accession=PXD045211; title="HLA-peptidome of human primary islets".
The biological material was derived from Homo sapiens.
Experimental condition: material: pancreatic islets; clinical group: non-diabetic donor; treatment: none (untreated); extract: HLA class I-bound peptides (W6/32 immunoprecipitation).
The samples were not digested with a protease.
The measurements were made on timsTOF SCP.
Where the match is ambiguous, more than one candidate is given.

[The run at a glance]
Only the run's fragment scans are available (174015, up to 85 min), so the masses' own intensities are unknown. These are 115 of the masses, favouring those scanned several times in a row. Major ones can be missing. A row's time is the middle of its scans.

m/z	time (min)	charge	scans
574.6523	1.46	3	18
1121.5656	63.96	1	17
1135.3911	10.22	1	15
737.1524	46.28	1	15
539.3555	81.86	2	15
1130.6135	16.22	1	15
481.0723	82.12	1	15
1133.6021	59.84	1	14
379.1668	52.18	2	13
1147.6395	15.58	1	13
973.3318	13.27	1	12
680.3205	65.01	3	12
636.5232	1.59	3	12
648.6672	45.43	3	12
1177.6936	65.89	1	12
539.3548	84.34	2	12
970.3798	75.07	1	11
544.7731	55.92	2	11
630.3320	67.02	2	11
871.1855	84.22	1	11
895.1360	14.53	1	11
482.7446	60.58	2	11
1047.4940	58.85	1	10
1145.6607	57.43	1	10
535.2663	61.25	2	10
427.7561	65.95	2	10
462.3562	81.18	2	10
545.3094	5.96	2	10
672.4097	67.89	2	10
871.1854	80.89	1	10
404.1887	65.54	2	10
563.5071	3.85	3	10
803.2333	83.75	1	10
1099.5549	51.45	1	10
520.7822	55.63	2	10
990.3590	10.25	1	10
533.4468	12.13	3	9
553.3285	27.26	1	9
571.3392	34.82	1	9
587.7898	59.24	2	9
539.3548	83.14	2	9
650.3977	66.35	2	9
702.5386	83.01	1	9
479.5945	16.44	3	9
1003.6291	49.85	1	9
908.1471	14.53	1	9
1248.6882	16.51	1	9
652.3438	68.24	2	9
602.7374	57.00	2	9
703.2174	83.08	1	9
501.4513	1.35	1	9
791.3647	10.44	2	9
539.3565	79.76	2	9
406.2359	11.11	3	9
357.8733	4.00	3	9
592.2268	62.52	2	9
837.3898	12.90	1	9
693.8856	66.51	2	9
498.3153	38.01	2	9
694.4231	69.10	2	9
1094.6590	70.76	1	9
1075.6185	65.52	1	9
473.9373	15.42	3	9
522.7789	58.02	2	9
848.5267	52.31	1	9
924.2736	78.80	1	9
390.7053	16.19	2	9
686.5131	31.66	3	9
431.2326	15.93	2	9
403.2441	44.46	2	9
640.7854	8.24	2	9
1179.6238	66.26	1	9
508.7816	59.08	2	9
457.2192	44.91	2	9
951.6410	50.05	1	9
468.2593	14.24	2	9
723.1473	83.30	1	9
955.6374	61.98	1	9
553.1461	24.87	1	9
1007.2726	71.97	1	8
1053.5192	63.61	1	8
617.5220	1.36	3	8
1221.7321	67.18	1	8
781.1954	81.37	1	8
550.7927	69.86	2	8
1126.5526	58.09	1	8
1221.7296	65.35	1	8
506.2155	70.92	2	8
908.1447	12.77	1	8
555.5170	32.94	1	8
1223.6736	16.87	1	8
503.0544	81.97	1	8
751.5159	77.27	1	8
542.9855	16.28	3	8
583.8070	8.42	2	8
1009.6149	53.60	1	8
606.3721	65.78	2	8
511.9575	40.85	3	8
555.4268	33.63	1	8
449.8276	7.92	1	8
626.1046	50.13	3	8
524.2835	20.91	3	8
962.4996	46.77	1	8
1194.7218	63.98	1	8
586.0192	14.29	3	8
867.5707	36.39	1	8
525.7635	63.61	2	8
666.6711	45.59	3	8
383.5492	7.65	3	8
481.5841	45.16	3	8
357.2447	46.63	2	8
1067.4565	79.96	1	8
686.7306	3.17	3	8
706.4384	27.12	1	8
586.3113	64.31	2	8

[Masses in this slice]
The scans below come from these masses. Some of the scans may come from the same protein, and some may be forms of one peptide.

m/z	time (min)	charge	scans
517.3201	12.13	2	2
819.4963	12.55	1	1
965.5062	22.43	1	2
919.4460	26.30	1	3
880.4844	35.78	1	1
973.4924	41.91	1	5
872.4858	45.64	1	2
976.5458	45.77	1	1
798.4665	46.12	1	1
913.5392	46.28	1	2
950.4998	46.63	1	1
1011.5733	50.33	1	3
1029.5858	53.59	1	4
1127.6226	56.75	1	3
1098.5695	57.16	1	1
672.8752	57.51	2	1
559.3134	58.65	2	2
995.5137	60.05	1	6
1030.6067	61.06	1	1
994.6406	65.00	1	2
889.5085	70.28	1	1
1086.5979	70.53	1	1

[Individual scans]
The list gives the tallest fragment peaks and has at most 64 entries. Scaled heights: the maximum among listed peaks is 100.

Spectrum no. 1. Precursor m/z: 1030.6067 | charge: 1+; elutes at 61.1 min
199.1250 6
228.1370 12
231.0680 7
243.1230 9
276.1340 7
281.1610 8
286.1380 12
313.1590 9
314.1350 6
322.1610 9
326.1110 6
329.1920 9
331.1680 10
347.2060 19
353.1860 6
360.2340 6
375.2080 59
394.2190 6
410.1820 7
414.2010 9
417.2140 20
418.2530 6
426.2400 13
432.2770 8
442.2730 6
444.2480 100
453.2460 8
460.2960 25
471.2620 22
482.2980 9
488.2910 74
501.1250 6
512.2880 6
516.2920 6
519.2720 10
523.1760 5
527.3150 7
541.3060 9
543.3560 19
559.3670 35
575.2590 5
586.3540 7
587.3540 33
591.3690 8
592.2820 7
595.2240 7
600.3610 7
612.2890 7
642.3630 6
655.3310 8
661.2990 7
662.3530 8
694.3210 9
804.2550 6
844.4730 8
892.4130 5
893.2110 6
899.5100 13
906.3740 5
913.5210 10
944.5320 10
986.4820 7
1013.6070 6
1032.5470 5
ID: VQFLVPQSI
Estimated confidence: 99%
Protein: Ferry endosomal RAB5 effector complex subunit 3 (FERRY3, Q9NQ89)
Assigned peaks: 228.1370 (b2), 276.1340 (internal QF), 313.1590 (internal PQS), 360.2340 (internal FLV), 375.2080 (b3), 426.2400 (y4-H2O), 444.2480 (y4), 460.2960 (a4), 471.2620 (b4-NH3), 488.2910 (b4), 559.3670 (a5), 587.3540 (b5), 899.5100 (b8), 913.5210 (y8-H2O)

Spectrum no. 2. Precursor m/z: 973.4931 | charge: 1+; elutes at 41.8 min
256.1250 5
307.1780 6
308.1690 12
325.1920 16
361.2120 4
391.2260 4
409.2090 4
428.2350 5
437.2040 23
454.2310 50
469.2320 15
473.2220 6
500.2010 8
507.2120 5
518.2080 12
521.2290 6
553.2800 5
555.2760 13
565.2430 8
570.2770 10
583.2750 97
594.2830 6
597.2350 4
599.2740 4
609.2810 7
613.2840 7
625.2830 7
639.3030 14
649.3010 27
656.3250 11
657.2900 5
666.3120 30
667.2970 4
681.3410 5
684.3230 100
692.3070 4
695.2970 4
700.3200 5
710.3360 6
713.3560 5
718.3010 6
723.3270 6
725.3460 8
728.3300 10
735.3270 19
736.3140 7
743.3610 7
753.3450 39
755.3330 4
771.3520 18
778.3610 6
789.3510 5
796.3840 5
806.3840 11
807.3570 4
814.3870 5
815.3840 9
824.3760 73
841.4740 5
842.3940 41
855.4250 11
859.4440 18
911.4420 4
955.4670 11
ID: NPLEETSAL
Estimated confidence: 99%
Protein: Mucin-20 (MUC20, Q8N307)
Assigned peaks: 325.1920 (b3), 437.2040 (b4-NH3), 454.2310 (b4), 469.2320 (internal PLEE), 473.2220 (internal LEET), 555.2760 (a5), 570.2770 (internal PLEET), 583.2750 (b5), 649.3010 (y6), 656.3250 (a6), 666.3120 (b6-H2O), 667.2970 (b6-NH3), 684.3230 (b6), 743.3610 (a7), 753.3450 (b7-H2O), 771.3520 (b7), 814.3870 (a8), 824.3760 (b8-H2O), 842.3940 (b8), 859.4440 (y8)

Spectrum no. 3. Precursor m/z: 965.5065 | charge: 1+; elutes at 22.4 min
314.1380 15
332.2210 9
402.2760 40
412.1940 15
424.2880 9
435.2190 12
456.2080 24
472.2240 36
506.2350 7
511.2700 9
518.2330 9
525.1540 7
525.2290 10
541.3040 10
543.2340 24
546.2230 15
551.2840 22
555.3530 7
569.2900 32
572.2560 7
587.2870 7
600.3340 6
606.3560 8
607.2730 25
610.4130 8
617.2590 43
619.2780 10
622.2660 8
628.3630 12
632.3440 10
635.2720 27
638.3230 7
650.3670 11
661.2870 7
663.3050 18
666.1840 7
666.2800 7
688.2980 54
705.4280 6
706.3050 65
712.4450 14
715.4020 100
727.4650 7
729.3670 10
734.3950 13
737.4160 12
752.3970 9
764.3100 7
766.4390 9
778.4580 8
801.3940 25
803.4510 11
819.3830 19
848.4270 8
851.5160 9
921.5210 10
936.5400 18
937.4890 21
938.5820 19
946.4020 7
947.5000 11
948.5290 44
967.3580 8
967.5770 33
ID: YSPSEAALK
Estimated confidence: 95%
Protein: Mucin-20 (MUC20, Q8N307)
Assigned peaks: 314.1380 (internal PSE), 402.2760 (y4), 456.2080 (internal PSEAA), 546.2230 (b5-H2O), 569.2900 (internal PSEAAL), 600.3340 (y6-H2O), 607.2730 (a6), 617.2590 (b6-H2O), 635.2720 (b6), 688.2980 (b7-H2O), 706.3050 (b7), 715.4020 (y7), 801.3940 (b8-H2O), 819.3830 (b8), 947.5000 (precursor-H2O)

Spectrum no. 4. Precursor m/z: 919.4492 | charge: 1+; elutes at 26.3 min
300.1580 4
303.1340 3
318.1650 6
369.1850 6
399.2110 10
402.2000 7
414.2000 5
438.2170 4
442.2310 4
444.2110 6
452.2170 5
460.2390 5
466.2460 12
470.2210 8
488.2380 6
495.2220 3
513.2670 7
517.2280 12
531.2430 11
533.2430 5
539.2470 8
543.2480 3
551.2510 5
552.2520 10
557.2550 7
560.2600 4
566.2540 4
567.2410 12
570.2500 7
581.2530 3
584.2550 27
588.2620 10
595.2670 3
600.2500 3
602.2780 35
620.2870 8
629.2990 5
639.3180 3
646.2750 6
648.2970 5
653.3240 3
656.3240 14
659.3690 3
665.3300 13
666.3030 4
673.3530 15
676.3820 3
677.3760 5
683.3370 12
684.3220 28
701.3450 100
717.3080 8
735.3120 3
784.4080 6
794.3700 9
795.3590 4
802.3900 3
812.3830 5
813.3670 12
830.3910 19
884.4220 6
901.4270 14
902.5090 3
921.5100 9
ID: ALDSTNVEA
Estimated confidence: 99%
Protein: Ras-related protein Rab-11A (RAB11A, P62491)
Assigned peaks: 300.1580 (b3), 303.1340 (internal STN), 318.1650 (y3), 402.2000 (internal STNV), 414.2000 (y4-H2O), 444.2110 (internal TNVE), 460.2390 (a5), 470.2210 (b5-H2O), 488.2380 (b5), 602.2780 (b6), 620.2870 (y6), 673.3530 (a7), 683.3370 (b7-H2O), 684.3220 (b7-NH3), 701.3450 (b7), 717.3080 (y7-H2O), 735.3120 (y7), 802.3900 (a8), 812.3830 (b8-H2O), 813.3670 (b8-NH3), 830.3910 (b8), 901.4270 (precursor-H2O)

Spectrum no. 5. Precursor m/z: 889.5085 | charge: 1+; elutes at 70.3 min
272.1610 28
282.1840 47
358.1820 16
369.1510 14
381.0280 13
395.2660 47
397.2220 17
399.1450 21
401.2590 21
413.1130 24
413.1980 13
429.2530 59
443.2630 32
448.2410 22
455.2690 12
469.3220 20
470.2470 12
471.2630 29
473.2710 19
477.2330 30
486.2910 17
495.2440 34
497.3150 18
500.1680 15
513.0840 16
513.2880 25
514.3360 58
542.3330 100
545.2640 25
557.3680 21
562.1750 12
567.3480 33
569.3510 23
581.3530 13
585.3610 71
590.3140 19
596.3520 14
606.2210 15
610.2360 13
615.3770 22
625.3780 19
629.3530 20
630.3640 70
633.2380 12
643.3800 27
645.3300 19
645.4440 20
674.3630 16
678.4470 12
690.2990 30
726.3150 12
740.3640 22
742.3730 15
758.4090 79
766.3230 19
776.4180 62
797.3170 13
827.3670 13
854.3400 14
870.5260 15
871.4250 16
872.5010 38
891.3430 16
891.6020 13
ID: LPALFTDL
Estimated confidence: 99%
Protein: Vacuolar-sorting protein SNF8 (SNF8, Q96H20)
Assigned peaks: 282.1840 (b3), 395.2660 (b4), 429.2530 (internal PALF), 477.2330 (y4-H2O), 495.2440 (y4), 514.3360 (a5), 542.3330 (b5), 590.3140 (y5-H2O), 615.3770 (a6), 643.3800 (b6), 645.3300 (internal PALFTD), 758.4090 (b7), 776.4180 (y7)

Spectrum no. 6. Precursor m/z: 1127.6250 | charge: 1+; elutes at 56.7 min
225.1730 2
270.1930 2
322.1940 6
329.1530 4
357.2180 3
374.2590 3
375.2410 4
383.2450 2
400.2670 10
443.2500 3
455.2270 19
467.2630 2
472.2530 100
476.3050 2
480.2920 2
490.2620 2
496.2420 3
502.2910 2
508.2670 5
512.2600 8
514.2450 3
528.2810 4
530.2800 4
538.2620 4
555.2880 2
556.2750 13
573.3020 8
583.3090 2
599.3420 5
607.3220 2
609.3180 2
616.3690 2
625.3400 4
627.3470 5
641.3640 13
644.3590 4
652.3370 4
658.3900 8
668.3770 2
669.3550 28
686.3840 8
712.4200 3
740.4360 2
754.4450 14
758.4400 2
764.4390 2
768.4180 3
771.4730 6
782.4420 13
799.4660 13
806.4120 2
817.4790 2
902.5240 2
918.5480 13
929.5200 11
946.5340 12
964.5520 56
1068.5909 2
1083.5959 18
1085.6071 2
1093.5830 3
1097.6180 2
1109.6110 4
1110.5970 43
ID: RLSDTLLFY
Estimated confidence: 98%
Protein: Protein C-mannosyl-transferase DPY19L3 (DPY19L3, Q6ZPD9)
Assigned peaks: 270.1930 (b2), 329.1530 (y2), 357.2180 (b3), 443.2500 (internal DTLL), 455.2270 (b4-NH3), 472.2530 (b4), 555.2880 (b5-H2O), 556.2750 (b5-NH3), 573.3020 (b5), 658.3900 (a6), 668.3770 (b6-H2O), 669.3550 (b6-NH3), 686.3840 (b6), 771.4730 (a7), 782.4420 (b7-NH3), 799.4660 (b7), 918.5480 (a8), 929.5200 (b8-NH3), 946.5340 (b8), 1109.6110 (precursor-H2O), 1110.5970 (precursor-NH3)

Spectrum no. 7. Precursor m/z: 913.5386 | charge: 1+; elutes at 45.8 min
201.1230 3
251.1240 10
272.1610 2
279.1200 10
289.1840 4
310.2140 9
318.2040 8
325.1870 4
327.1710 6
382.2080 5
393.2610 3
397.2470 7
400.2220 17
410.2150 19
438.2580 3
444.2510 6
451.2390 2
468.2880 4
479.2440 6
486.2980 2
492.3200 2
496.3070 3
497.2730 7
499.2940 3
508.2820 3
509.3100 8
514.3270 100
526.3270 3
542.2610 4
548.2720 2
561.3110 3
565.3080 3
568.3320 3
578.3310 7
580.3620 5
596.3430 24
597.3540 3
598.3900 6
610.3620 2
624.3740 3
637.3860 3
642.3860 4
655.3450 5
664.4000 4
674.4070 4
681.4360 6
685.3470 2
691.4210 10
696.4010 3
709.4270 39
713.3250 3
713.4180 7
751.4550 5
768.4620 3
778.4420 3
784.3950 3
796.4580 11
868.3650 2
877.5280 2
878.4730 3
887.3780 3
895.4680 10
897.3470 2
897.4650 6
ID: TVAQPVLSV
Estimated confidence: 99%
Protein: Proton-coupled zinc antiporter SLC30A2 (SLC30A2, Q9BRI3)
Assigned peaks: 201.1230 (b2), 272.1610 (b3), 310.2140 (internal PVL), 318.2040 (y3), 325.1870 (internal QPV), 382.2080 (b4-H2O), 397.2470 (internal PVLS), 400.2220 (b4), 497.2730 (b5), 514.3270 (y5), 578.3310 (b6-H2O), 596.3430 (b6), 597.3540 (b6 iso1), 624.3740 (y6-H2O), 642.3860 (y6), 681.4360 (a7), 691.4210 (b7-H2O), 696.4010 (y7-NH3), 709.4270 (b7), 713.4180 (y7), 768.4620 (a8), 778.4420 (b8-H2O), 796.4580 (b8)

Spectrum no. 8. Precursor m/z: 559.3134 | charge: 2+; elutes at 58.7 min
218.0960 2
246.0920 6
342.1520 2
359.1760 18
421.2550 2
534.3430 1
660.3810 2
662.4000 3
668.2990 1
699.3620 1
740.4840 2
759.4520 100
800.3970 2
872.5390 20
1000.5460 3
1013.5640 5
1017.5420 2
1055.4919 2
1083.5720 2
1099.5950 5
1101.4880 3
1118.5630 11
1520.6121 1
ID: NMLPQIFRV
Estimated confidence: 99%
Protein: Ferry endosomal RAB5 effector complex subunit 3 (FERRY3, Q9NQ89)
Assigned peaks: 218.0960 (a2), 246.0920 (b2), 342.1520 (b3-NH3), 359.1760 (b3), 421.2550 (y3), 534.3430 (y4), 662.4000 (y5), 759.4520 (y6), 872.5390 (y7), 1000.5460 (b8)

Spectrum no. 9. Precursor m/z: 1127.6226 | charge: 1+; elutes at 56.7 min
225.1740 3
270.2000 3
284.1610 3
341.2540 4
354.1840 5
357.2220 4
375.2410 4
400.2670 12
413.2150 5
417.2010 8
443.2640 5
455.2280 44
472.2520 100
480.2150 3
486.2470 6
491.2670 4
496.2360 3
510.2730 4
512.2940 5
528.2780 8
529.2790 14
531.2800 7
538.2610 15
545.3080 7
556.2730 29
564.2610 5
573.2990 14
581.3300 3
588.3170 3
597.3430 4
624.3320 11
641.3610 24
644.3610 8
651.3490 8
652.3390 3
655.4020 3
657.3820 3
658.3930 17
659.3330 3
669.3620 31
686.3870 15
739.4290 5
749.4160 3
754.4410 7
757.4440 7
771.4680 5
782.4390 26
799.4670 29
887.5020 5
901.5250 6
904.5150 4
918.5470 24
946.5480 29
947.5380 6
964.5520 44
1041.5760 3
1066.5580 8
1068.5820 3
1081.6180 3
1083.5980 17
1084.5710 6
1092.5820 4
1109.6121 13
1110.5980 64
The same precursor as scan 6 and at about the same time. The peaks in common include scan 6's b2, b3, b4, b5, b6, b7 and b8.
ID: RLSDTLLFY
Estimated confidence: 99%
Protein: Protein C-mannosyl-transferase DPY19L3 (DPY19L3, Q6ZPD9)
Assigned peaks: 270.2000 (b2), 357.2220 (b3), 417.2010 (internal LSDT), 455.2280 (b4-NH3), 472.2520 (b4), 545.3080 (a5), 556.2730 (b5-NH3), 573.2990 (b5), 658.3930 (a6), 669.3620 (b6-NH3), 686.3870 (b6), 771.4680 (a7), 782.4390 (b7-NH3), 799.4670 (b7), 918.5470 (a8), 946.5480 (b8), 947.5380 (b8 iso1), 1109.6121 (precursor-H2O), 1110.5980 (precursor-NH3)

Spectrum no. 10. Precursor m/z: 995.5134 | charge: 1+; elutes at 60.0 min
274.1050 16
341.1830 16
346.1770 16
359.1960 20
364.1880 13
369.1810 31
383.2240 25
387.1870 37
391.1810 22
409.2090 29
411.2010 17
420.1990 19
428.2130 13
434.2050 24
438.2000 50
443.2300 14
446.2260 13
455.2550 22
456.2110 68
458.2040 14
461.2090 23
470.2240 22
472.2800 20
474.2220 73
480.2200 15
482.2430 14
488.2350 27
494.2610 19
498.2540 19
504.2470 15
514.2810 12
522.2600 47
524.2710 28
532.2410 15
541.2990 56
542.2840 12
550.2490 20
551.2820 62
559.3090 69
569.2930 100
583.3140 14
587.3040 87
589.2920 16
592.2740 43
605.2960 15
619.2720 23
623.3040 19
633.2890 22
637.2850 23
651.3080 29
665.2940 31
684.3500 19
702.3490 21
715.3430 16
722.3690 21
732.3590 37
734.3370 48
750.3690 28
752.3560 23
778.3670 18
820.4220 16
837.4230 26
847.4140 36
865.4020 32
ID: SLADSLYNL
Estimated confidence: 95%
Protein: Calmodulin-regulated spectrin-associated protein 2 (CAMSAP2, Q08AD1)
Assigned peaks: 274.1050 (internal ADS), 346.1770 (internal SLY-H2O), 359.1960 (a4), 364.1880 (internal SLY), 369.1810 (b4-H2O), 387.1870 (b4), 409.2090 (y3), 446.2260 (a5), 456.2110 (b5-H2O), 474.2220 (b5), 559.3090 (a6), 569.2930 (b6-H2O), 587.3040 (b6), 722.3690 (a7), 732.3590 (b7-H2O), 750.3690 (b7), 778.3670 (y7-NH3)

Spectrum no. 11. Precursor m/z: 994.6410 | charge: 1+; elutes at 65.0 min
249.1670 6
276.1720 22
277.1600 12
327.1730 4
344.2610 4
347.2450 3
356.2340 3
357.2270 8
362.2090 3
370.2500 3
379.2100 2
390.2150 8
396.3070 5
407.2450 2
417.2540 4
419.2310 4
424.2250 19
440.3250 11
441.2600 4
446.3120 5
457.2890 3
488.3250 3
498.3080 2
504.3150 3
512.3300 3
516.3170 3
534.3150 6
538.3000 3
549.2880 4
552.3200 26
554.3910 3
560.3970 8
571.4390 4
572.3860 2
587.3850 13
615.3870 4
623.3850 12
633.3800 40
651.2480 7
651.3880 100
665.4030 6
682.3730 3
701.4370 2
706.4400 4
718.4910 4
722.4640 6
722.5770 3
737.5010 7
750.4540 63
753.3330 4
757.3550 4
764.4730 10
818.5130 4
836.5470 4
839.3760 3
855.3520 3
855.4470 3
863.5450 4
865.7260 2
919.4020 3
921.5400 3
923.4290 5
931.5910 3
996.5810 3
ID: YLFKVVLI
Estimated confidence: 99%
Protein: Ras-related protein Rab-11A (RAB11A, P62491) (or a close relative)
Assigned peaks: 249.1670 (a2), 276.1720 (internal FK), 277.1600 (b2), 344.2610 (y3), 424.2250 (b3), 440.3250 (internal KVVL), 488.3250 (internal LFKV), 534.3150 (b4-H2O), 552.3200 (b4), 554.3910 (y5-NH3), 633.3800 (b5-H2O), 651.3880 (b5), 718.4910 (y6), 722.4640 (a6), 750.4540 (b6), 863.5450 (b7)

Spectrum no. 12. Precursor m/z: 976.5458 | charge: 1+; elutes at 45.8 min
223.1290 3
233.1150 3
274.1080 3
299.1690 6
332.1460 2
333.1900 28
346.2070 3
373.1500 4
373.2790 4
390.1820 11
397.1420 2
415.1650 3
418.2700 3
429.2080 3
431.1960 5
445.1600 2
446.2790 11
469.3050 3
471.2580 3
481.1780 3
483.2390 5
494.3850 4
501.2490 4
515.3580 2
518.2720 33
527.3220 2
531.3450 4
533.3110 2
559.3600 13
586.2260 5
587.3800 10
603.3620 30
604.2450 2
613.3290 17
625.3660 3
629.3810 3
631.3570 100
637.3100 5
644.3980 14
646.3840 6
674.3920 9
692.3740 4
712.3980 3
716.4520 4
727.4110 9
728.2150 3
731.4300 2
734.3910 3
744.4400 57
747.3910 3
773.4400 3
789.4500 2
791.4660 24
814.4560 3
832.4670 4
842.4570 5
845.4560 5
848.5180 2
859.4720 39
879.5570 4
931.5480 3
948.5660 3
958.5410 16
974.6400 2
ID: GQFGKILDV
Estimated confidence: 99%
Protein: RNA binding protein fox-1 homolog 2 (RBFOX2, O43251) (or a close relative)
Assigned peaks: 233.1150 (y2), 333.1900 (internal FGK), 346.2070 (y3), 373.1500 (b4-NH3), 390.1820 (b4), 446.2790 (internal FGKI), 501.2490 (b5-NH3), 518.2720 (b5), 587.3800 (y5), 603.3620 (a6), 631.3570 (b6), 644.3980 (y6), 716.4520 (a7), 727.4110 (b7-NH3), 744.4400 (b7), 773.4400 (y7-H2O), 791.4660 (y7), 842.4570 (b8-NH3), 859.4720 (b8), 958.5410 (precursor-H2O)

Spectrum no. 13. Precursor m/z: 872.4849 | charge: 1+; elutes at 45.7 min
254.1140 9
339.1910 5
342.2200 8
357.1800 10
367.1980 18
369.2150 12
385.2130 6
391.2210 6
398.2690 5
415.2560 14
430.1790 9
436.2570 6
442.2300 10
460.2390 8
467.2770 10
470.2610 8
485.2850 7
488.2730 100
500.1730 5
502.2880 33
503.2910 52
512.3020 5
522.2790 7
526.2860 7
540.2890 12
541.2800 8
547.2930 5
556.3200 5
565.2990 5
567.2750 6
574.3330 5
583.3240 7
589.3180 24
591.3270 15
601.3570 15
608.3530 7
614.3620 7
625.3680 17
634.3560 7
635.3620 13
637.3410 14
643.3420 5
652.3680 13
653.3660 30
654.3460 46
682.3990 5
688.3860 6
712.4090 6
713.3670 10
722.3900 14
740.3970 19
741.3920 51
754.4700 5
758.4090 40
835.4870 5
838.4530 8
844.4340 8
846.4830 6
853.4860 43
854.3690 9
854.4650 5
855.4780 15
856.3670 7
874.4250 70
ID: SPSLPTASL
Estimated confidence: 98%
Protein: ETS domain-containing protein Elk-4 (ELK4, P28324)
Assigned peaks: 357.1800 (internal PTAS), 367.1980 (b4-H2O), 385.2130 (b4), 391.2210 (y4), 470.2610 (y5-H2O), 488.2730 (y5), 565.2990 (b6-H2O), 583.3240 (b6), 601.3570 (y6), 654.3460 (b7), 688.3860 (y7), 741.3920 (b8), 854.4650 (precursor-H2O), 855.4780 (precursor-NH3)

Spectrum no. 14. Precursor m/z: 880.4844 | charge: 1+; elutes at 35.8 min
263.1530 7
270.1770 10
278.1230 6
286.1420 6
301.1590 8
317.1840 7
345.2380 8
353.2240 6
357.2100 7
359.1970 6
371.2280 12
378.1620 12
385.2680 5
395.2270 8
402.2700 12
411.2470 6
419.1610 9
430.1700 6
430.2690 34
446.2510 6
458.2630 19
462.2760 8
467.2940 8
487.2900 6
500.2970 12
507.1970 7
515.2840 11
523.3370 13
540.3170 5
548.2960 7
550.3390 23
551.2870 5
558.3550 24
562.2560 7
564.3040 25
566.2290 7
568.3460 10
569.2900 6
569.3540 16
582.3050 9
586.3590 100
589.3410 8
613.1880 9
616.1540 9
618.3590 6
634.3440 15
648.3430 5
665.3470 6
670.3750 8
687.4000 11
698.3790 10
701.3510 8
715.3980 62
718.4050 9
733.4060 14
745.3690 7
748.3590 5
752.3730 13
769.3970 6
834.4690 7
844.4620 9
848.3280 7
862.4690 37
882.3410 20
ID: KSTIGVEF
Estimated confidence: 99%
Protein: Ras-related protein Rab-11A (RAB11A, P62491) (or a close relative)
Assigned peaks: 270.1770 (internal IGV), 286.1420 (internal GVE), 317.1840 (b3), 359.1970 (internal STIG), 371.2280 (internal TIGV), 402.2700 (a4), 430.2690 (b4), 487.2900 (b5), 558.3550 (a6), 564.3040 (y5), 568.3460 (b6-H2O), 586.3590 (b6), 665.3470 (y6), 687.4000 (a7), 698.3790 (b7-NH3), 715.3980 (b7), 752.3730 (y7), 862.4690 (precursor-H2O)

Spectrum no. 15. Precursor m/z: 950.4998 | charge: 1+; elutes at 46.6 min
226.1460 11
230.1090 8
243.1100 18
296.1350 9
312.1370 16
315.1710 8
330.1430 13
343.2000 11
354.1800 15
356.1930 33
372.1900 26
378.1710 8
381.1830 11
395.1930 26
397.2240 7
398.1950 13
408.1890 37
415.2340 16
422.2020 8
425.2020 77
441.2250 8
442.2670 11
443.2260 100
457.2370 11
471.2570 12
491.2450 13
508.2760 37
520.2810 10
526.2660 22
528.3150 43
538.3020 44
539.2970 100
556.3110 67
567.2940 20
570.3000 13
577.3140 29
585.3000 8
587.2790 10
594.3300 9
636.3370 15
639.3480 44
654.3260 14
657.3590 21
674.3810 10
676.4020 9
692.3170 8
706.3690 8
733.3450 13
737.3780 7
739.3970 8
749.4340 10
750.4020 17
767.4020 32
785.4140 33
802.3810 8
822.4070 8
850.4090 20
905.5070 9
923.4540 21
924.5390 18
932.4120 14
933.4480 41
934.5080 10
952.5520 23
ID: SINGAITQF
Estimated confidence: 99%
Protein: Zinc finger protein RFP (TRIM27, P14373)
Assigned peaks: 243.1100 (internal NGA), 315.1710 (b3), 343.2000 (internal ITQ), 354.1800 (b4-H2O), 356.1930 (internal INGA), 372.1900 (b4), 395.1930 (y3), 415.2340 (a5), 443.2260 (b5), 491.2450 (y4-NH3), 508.2760 (y4), 528.3150 (a6), 538.3020 (b6-H2O), 556.3110 (b6), 636.3370 (y6), 639.3480 (b7-H2O), 657.3590 (b7), 733.3450 (y7-NH3), 767.4020 (b8-H2O), 785.4140 (b8)

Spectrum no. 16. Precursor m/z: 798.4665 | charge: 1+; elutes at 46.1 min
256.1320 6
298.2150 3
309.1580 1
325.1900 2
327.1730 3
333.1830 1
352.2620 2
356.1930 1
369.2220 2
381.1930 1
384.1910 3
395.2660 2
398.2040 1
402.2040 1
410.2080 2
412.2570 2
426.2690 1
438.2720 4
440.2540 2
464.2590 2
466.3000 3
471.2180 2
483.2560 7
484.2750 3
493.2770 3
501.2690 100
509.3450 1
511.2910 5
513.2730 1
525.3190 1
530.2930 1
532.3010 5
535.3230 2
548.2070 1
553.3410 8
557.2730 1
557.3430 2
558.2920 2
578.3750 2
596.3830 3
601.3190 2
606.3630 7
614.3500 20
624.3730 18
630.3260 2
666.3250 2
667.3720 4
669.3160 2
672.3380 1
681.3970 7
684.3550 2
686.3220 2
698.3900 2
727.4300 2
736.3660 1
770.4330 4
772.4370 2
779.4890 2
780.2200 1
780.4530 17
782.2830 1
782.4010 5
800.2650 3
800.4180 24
ID: ALLPASAGV
Estimated confidence: 90%
Protein: Large ribosomal subunit protein uL16m (MRPL16, Q9NX20)
Assigned peaks: 256.1320 (internal PAS), 298.2150 (b3), 327.1730 (internal PASA), 333.1830 (y4), 384.1910 (internal PASAG), 395.2660 (b4), 466.3000 (b5), 483.2560 (y6-H2O), 501.2690 (y6), 535.3230 (b6-H2O), 553.3410 (b6), 596.3830 (a7), 606.3630 (b7-H2O), 614.3500 (y7), 624.3730 (b7), 681.3970 (b8), 727.4300 (y8), 780.4530 (precursor-H2O)

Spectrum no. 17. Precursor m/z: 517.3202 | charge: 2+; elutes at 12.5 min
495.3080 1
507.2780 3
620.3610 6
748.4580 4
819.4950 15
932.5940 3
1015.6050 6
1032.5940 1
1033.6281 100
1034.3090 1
ID: TLAKITTSAK
Estimated confidence: 99%
Protein: Mucin-20 (MUC20, Q8N307)
Assigned peaks: 507.2780 (y5), 620.3610 (y6), 748.4580 (y7), 819.4950 (y8), 1033.6281 (precursor)

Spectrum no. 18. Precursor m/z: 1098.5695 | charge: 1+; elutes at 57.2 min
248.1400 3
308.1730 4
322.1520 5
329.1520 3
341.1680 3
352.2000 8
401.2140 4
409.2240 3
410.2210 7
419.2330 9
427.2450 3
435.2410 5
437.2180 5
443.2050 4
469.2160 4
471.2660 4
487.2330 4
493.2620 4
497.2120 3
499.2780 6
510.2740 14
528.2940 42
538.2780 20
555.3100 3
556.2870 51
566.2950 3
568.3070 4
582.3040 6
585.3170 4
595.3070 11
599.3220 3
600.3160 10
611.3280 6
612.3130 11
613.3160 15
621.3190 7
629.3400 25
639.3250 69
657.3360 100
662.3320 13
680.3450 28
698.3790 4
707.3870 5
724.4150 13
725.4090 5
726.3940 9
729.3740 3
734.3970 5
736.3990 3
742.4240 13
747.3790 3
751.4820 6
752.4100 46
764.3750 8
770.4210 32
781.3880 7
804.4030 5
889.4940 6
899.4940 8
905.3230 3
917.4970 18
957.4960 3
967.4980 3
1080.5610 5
ID: GLFTHTIFY
Estimated confidence: 99%
Protein: Bifunctional heparan sulfate N-deacetylase/N-sulfotransferase 1 (NDST1, P52848) (or a close relative)
Assigned peaks: 329.1520 (y2), 352.2000 (internal HTI), 401.2140 (b4-H2O), 419.2330 (b4), 487.2330 (internal FTHT), 528.2940 (a5), 538.2780 (b5-H2O), 556.2870 (b5), 629.3400 (a6), 639.3250 (b6-H2O), 657.3360 (b6), 662.3320 (y5-H2O), 680.3450 (y5), 742.4240 (a7), 752.4100 (b7-H2O), 770.4210 (b7), 781.3880 (y6), 889.4940 (a8), 899.4940 (b8-H2O), 917.4970 (b8), 1080.5610 (precursor-H2O)

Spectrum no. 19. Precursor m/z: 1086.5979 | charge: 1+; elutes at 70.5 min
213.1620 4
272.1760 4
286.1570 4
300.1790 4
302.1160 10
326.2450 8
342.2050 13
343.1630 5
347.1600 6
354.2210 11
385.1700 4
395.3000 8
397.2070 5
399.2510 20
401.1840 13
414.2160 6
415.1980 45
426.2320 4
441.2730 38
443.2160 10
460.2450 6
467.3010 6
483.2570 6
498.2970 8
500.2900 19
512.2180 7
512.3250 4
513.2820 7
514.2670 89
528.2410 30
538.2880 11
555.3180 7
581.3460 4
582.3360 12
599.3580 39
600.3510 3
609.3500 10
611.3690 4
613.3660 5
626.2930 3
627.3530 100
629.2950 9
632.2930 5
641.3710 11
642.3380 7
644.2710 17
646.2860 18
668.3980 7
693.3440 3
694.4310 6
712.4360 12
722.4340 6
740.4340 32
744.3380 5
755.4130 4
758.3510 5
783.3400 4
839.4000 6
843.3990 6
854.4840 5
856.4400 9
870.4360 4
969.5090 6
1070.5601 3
ID: VLIDWINDV
Estimated confidence: 50%
Runners-up: VLLDWINDV, 50%
Protein: Alpha-parvin (PARVA, Q9NVD7) (or a close relative)
Assigned peaks under the best match: 213.1620 (b2), 326.2450 (b3), 342.2050 (internal LID), 343.1630 (internal IND), 347.1600 (y3), 414.2160 (internal WIN), 415.1980 (internal IDW), 441.2730 (b4), 443.2160 (y4-NH3), 460.2450 (y4), 599.3580 (a5), 600.3510 (a5 iso1), 609.3500 (b5-H2O), 627.3530 (b5), 629.2950 (y5-NH3), 712.4360 (a6), 722.4340 (b6-H2O), 740.4340 (b6), 744.3380 (y6-NH3), 854.4840 (b7), 856.4400 (y7-H2O), 969.5090 (b8)

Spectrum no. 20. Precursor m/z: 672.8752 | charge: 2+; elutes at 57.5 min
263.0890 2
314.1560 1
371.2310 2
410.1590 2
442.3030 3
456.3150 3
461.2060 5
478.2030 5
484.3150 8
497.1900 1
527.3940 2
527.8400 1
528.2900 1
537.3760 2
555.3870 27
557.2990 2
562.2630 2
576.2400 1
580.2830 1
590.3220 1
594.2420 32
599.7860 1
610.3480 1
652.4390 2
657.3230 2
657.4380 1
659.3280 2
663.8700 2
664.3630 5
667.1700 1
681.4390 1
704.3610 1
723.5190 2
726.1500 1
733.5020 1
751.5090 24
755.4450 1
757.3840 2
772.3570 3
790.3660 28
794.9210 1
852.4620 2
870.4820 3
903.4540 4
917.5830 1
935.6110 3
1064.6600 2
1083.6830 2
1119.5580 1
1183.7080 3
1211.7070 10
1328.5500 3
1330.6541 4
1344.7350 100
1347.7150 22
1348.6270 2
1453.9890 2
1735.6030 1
ID: VKTLLPVPSFED
Estimated confidence: 99%
Protein: Large ribosomal subunit protein uL16m (MRPL16, Q9NX20)
Assigned peaks: 263.0890 (y2), 410.1590 (y3), 442.3030 (b4), 456.3150 (internal KTLL), 461.2060 (internal PSFE), 497.1900 (y4), 527.3940 (a5), 528.2900 (internal PVPSF), 537.3760 (b5-H2O), 555.3870 (b5), 576.2400 (y5-H2O), 594.2420 (y5), 652.4390 (b6), 657.3230 (internal PVPSFE), 663.8700 (precursor-H2O^2), 664.3630 (precursor-NH3^2), 723.5190 (a7), 733.5020 (b7-H2O), 751.5090 (b7), 772.3570 (y7-H2O), 790.3660 (y7), 903.4540 (y8), 917.5830 (b9-H2O), 1064.6600 (b10-H2O), 1183.7080 (a11), 1211.7070 (b11), 1344.7350 (precursor)

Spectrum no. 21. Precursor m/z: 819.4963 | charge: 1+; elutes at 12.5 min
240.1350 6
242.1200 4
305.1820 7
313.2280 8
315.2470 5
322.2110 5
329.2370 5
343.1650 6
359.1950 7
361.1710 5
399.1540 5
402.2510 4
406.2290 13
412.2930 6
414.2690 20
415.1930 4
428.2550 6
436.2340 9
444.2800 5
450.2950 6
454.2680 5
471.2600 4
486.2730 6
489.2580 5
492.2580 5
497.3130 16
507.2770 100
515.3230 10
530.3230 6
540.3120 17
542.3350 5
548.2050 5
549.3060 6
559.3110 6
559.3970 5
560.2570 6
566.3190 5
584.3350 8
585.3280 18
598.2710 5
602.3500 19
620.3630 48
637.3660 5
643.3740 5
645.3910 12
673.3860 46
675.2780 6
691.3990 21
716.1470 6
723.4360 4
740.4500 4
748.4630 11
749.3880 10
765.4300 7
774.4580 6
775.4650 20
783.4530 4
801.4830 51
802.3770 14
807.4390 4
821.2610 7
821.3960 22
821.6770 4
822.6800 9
Against scan 17, the neutral mass is about 214.14 Da lighter. Recurring here: that scan's y5, y6 and y7.
ID: AKITTSAK
Estimated confidence: 99%
Protein: Mucin-20 (MUC20, Q8N307)
Assigned peaks: 305.1820 (y3), 313.2280 (b3), 361.1710 (internal TTSA), 406.2290 (y4), 414.2690 (b4), 444.2800 (internal KITT), 489.2580 (y5-H2O), 497.3130 (b5-H2O), 507.2770 (y5), 515.3230 (b5), 584.3350 (b6-H2O), 585.3280 (b6-NH3), 602.3500 (b6), 620.3630 (y6), 645.3910 (a7), 673.3860 (b7), 748.4630 (y7), 801.4830 (precursor-H2O)

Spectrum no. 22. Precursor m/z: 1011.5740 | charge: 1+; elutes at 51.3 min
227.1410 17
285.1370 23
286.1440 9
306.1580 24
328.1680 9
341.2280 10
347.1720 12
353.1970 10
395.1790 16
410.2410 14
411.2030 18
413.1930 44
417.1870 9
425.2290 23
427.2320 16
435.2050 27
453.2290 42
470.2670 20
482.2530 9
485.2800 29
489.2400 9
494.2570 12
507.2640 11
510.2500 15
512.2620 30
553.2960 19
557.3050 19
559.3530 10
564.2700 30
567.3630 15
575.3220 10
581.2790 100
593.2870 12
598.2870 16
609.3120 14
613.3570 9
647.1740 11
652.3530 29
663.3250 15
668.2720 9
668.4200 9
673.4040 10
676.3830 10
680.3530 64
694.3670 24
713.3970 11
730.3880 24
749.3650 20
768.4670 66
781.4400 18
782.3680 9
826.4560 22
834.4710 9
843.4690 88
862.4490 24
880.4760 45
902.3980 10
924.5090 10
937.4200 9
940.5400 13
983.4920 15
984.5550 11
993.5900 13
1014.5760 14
ID: APHFQVSLL
Estimated confidence: 99%
Protein: Mucin-20 (MUC20, Q8N307)
Assigned peaks: 285.1370 (internal HF), 286.1440 (internal HF iso1), 306.1580 (b3), 413.1930 (internal HFQ), 425.2290 (a4), 435.2050 (b4-H2O), 453.2290 (b4), 510.2500 (internal PHFQ), 512.2620 (internal HFQV), 553.2960 (a5), 559.3530 (y5), 564.2700 (b5-NH3), 581.2790 (b5), 609.3120 (internal PHFQV), 652.3530 (a6), 663.3250 (b6-NH3), 680.3530 (b6), 749.3650 (b7-H2O), 826.4560 (y7-NH3), 843.4690 (y7), 862.4490 (b8-H2O), 880.4760 (b8), 940.5400 (y8), 993.5900 (precursor-H2O)

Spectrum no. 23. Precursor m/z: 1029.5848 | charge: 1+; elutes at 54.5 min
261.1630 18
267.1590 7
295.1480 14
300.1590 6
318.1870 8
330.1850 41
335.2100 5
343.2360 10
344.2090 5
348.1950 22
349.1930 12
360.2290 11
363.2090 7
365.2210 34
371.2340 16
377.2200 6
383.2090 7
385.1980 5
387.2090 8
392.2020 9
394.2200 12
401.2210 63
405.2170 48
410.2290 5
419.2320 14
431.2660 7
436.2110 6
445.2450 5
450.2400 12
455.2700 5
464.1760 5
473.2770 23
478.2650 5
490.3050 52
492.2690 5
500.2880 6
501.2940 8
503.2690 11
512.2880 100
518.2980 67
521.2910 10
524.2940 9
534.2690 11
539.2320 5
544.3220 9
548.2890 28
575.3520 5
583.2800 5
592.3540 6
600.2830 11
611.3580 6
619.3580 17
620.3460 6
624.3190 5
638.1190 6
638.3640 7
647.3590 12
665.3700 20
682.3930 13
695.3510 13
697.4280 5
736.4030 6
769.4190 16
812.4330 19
ID: FLSAVFFAK
Estimated confidence: 99%
Protein: Large ribosomal subunit protein bL33m (MRPL33, O75394)
Assigned peaks: 261.1630 (b2), 295.1480 (internal FF), 318.1870 (internal AVF), 348.1950 (b3), 365.2210 (y3), 371.2340 (internal LSAV), 394.2200 (internal VFF), 401.2210 (b4-H2O), 405.2170 (internal SAVF), 419.2320 (b4), 490.3050 (a5), 500.2880 (b5-H2O), 512.2880 (y4), 518.2980 (b5), 611.3580 (y5), 647.3590 (b6-H2O), 665.3700 (b6), 682.3930 (y6), 769.4190 (y7), 812.4330 (b7)

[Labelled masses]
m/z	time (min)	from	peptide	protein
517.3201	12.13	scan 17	TLAKITTSAK	MUC20
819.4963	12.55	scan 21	AKITTSAK	MUC20
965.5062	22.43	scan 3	YSPSEAALK	MUC20
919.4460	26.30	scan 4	ALDSTNVEA	RAB11A
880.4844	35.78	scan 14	KSTIGVEF	RAB11A (or a close relative)
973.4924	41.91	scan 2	NPLEETSAL	MUC20
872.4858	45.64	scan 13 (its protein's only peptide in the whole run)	SPSLPTASL	ELK4 (rests on one peptide)
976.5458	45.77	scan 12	GQFGKILDV	RBFOX2 (or a close relative)
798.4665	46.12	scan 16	ALLPASAGV	MRPL16
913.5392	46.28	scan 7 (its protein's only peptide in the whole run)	TVAQPVLSV	SLC30A2 (rests on one peptide)
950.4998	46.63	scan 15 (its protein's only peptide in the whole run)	SINGAITQF	TRIM27 (rests on one peptide)
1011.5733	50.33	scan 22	APHFQVSLL	MUC20
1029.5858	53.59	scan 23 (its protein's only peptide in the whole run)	FLSAVFFAK	MRPL33 (rests on one peptide)
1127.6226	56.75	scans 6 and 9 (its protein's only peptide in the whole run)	RLSDTLLFY	DPY19L3 (rests on one peptide)
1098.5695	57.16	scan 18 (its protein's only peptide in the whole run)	GLFTHTIFY	NDST1 (or a close relative) (rests on one peptide)
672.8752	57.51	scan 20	VKTLLPVPSFED	MRPL16
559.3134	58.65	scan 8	NMLPQIFRV	FERRY3
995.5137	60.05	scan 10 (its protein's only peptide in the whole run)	SLADSLYNL	CAMSAP2 (rests on one peptide)
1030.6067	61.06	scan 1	VQFLVPQSI	FERRY3
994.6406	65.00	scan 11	YLFKVVLI	RAB11A (or a close relative)
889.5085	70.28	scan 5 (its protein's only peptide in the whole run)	LPALFTDL	SNF8 (rests on one peptide)
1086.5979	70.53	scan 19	VLIDWINDV (I or L uncertain)	PARVA (or a close relative)

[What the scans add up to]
- Scans 1 and 8: 2 peptides of Ferry endosomal RAB5 effector complex subunit 3 (FERRY3, Q9NQ89). These scans cover residues 516-524 and 534-542 of its 552 residues.
- Scans 2, 3, 17, 21 and 22: 5 peptides of Mucin-20 (MUC20, Q8N307). These scans cover residues 528-536, 574-582, 624-633 and 696-704 of its 709 residues.
- Scans 4, 11 and 14: 3 peptides of Ras-related protein Rab-11A (RAB11A, P62491). These scans cover residues 10-17, 41-48 and 155-163 of its 216 residues. 2 of the peptides could also come from a close relative.
- Scans 16 and 20: 2 peptides of Large ribosomal subunit protein uL16m (MRPL16, Q9NX20). These scans cover residues 22-41 of its 251 residues.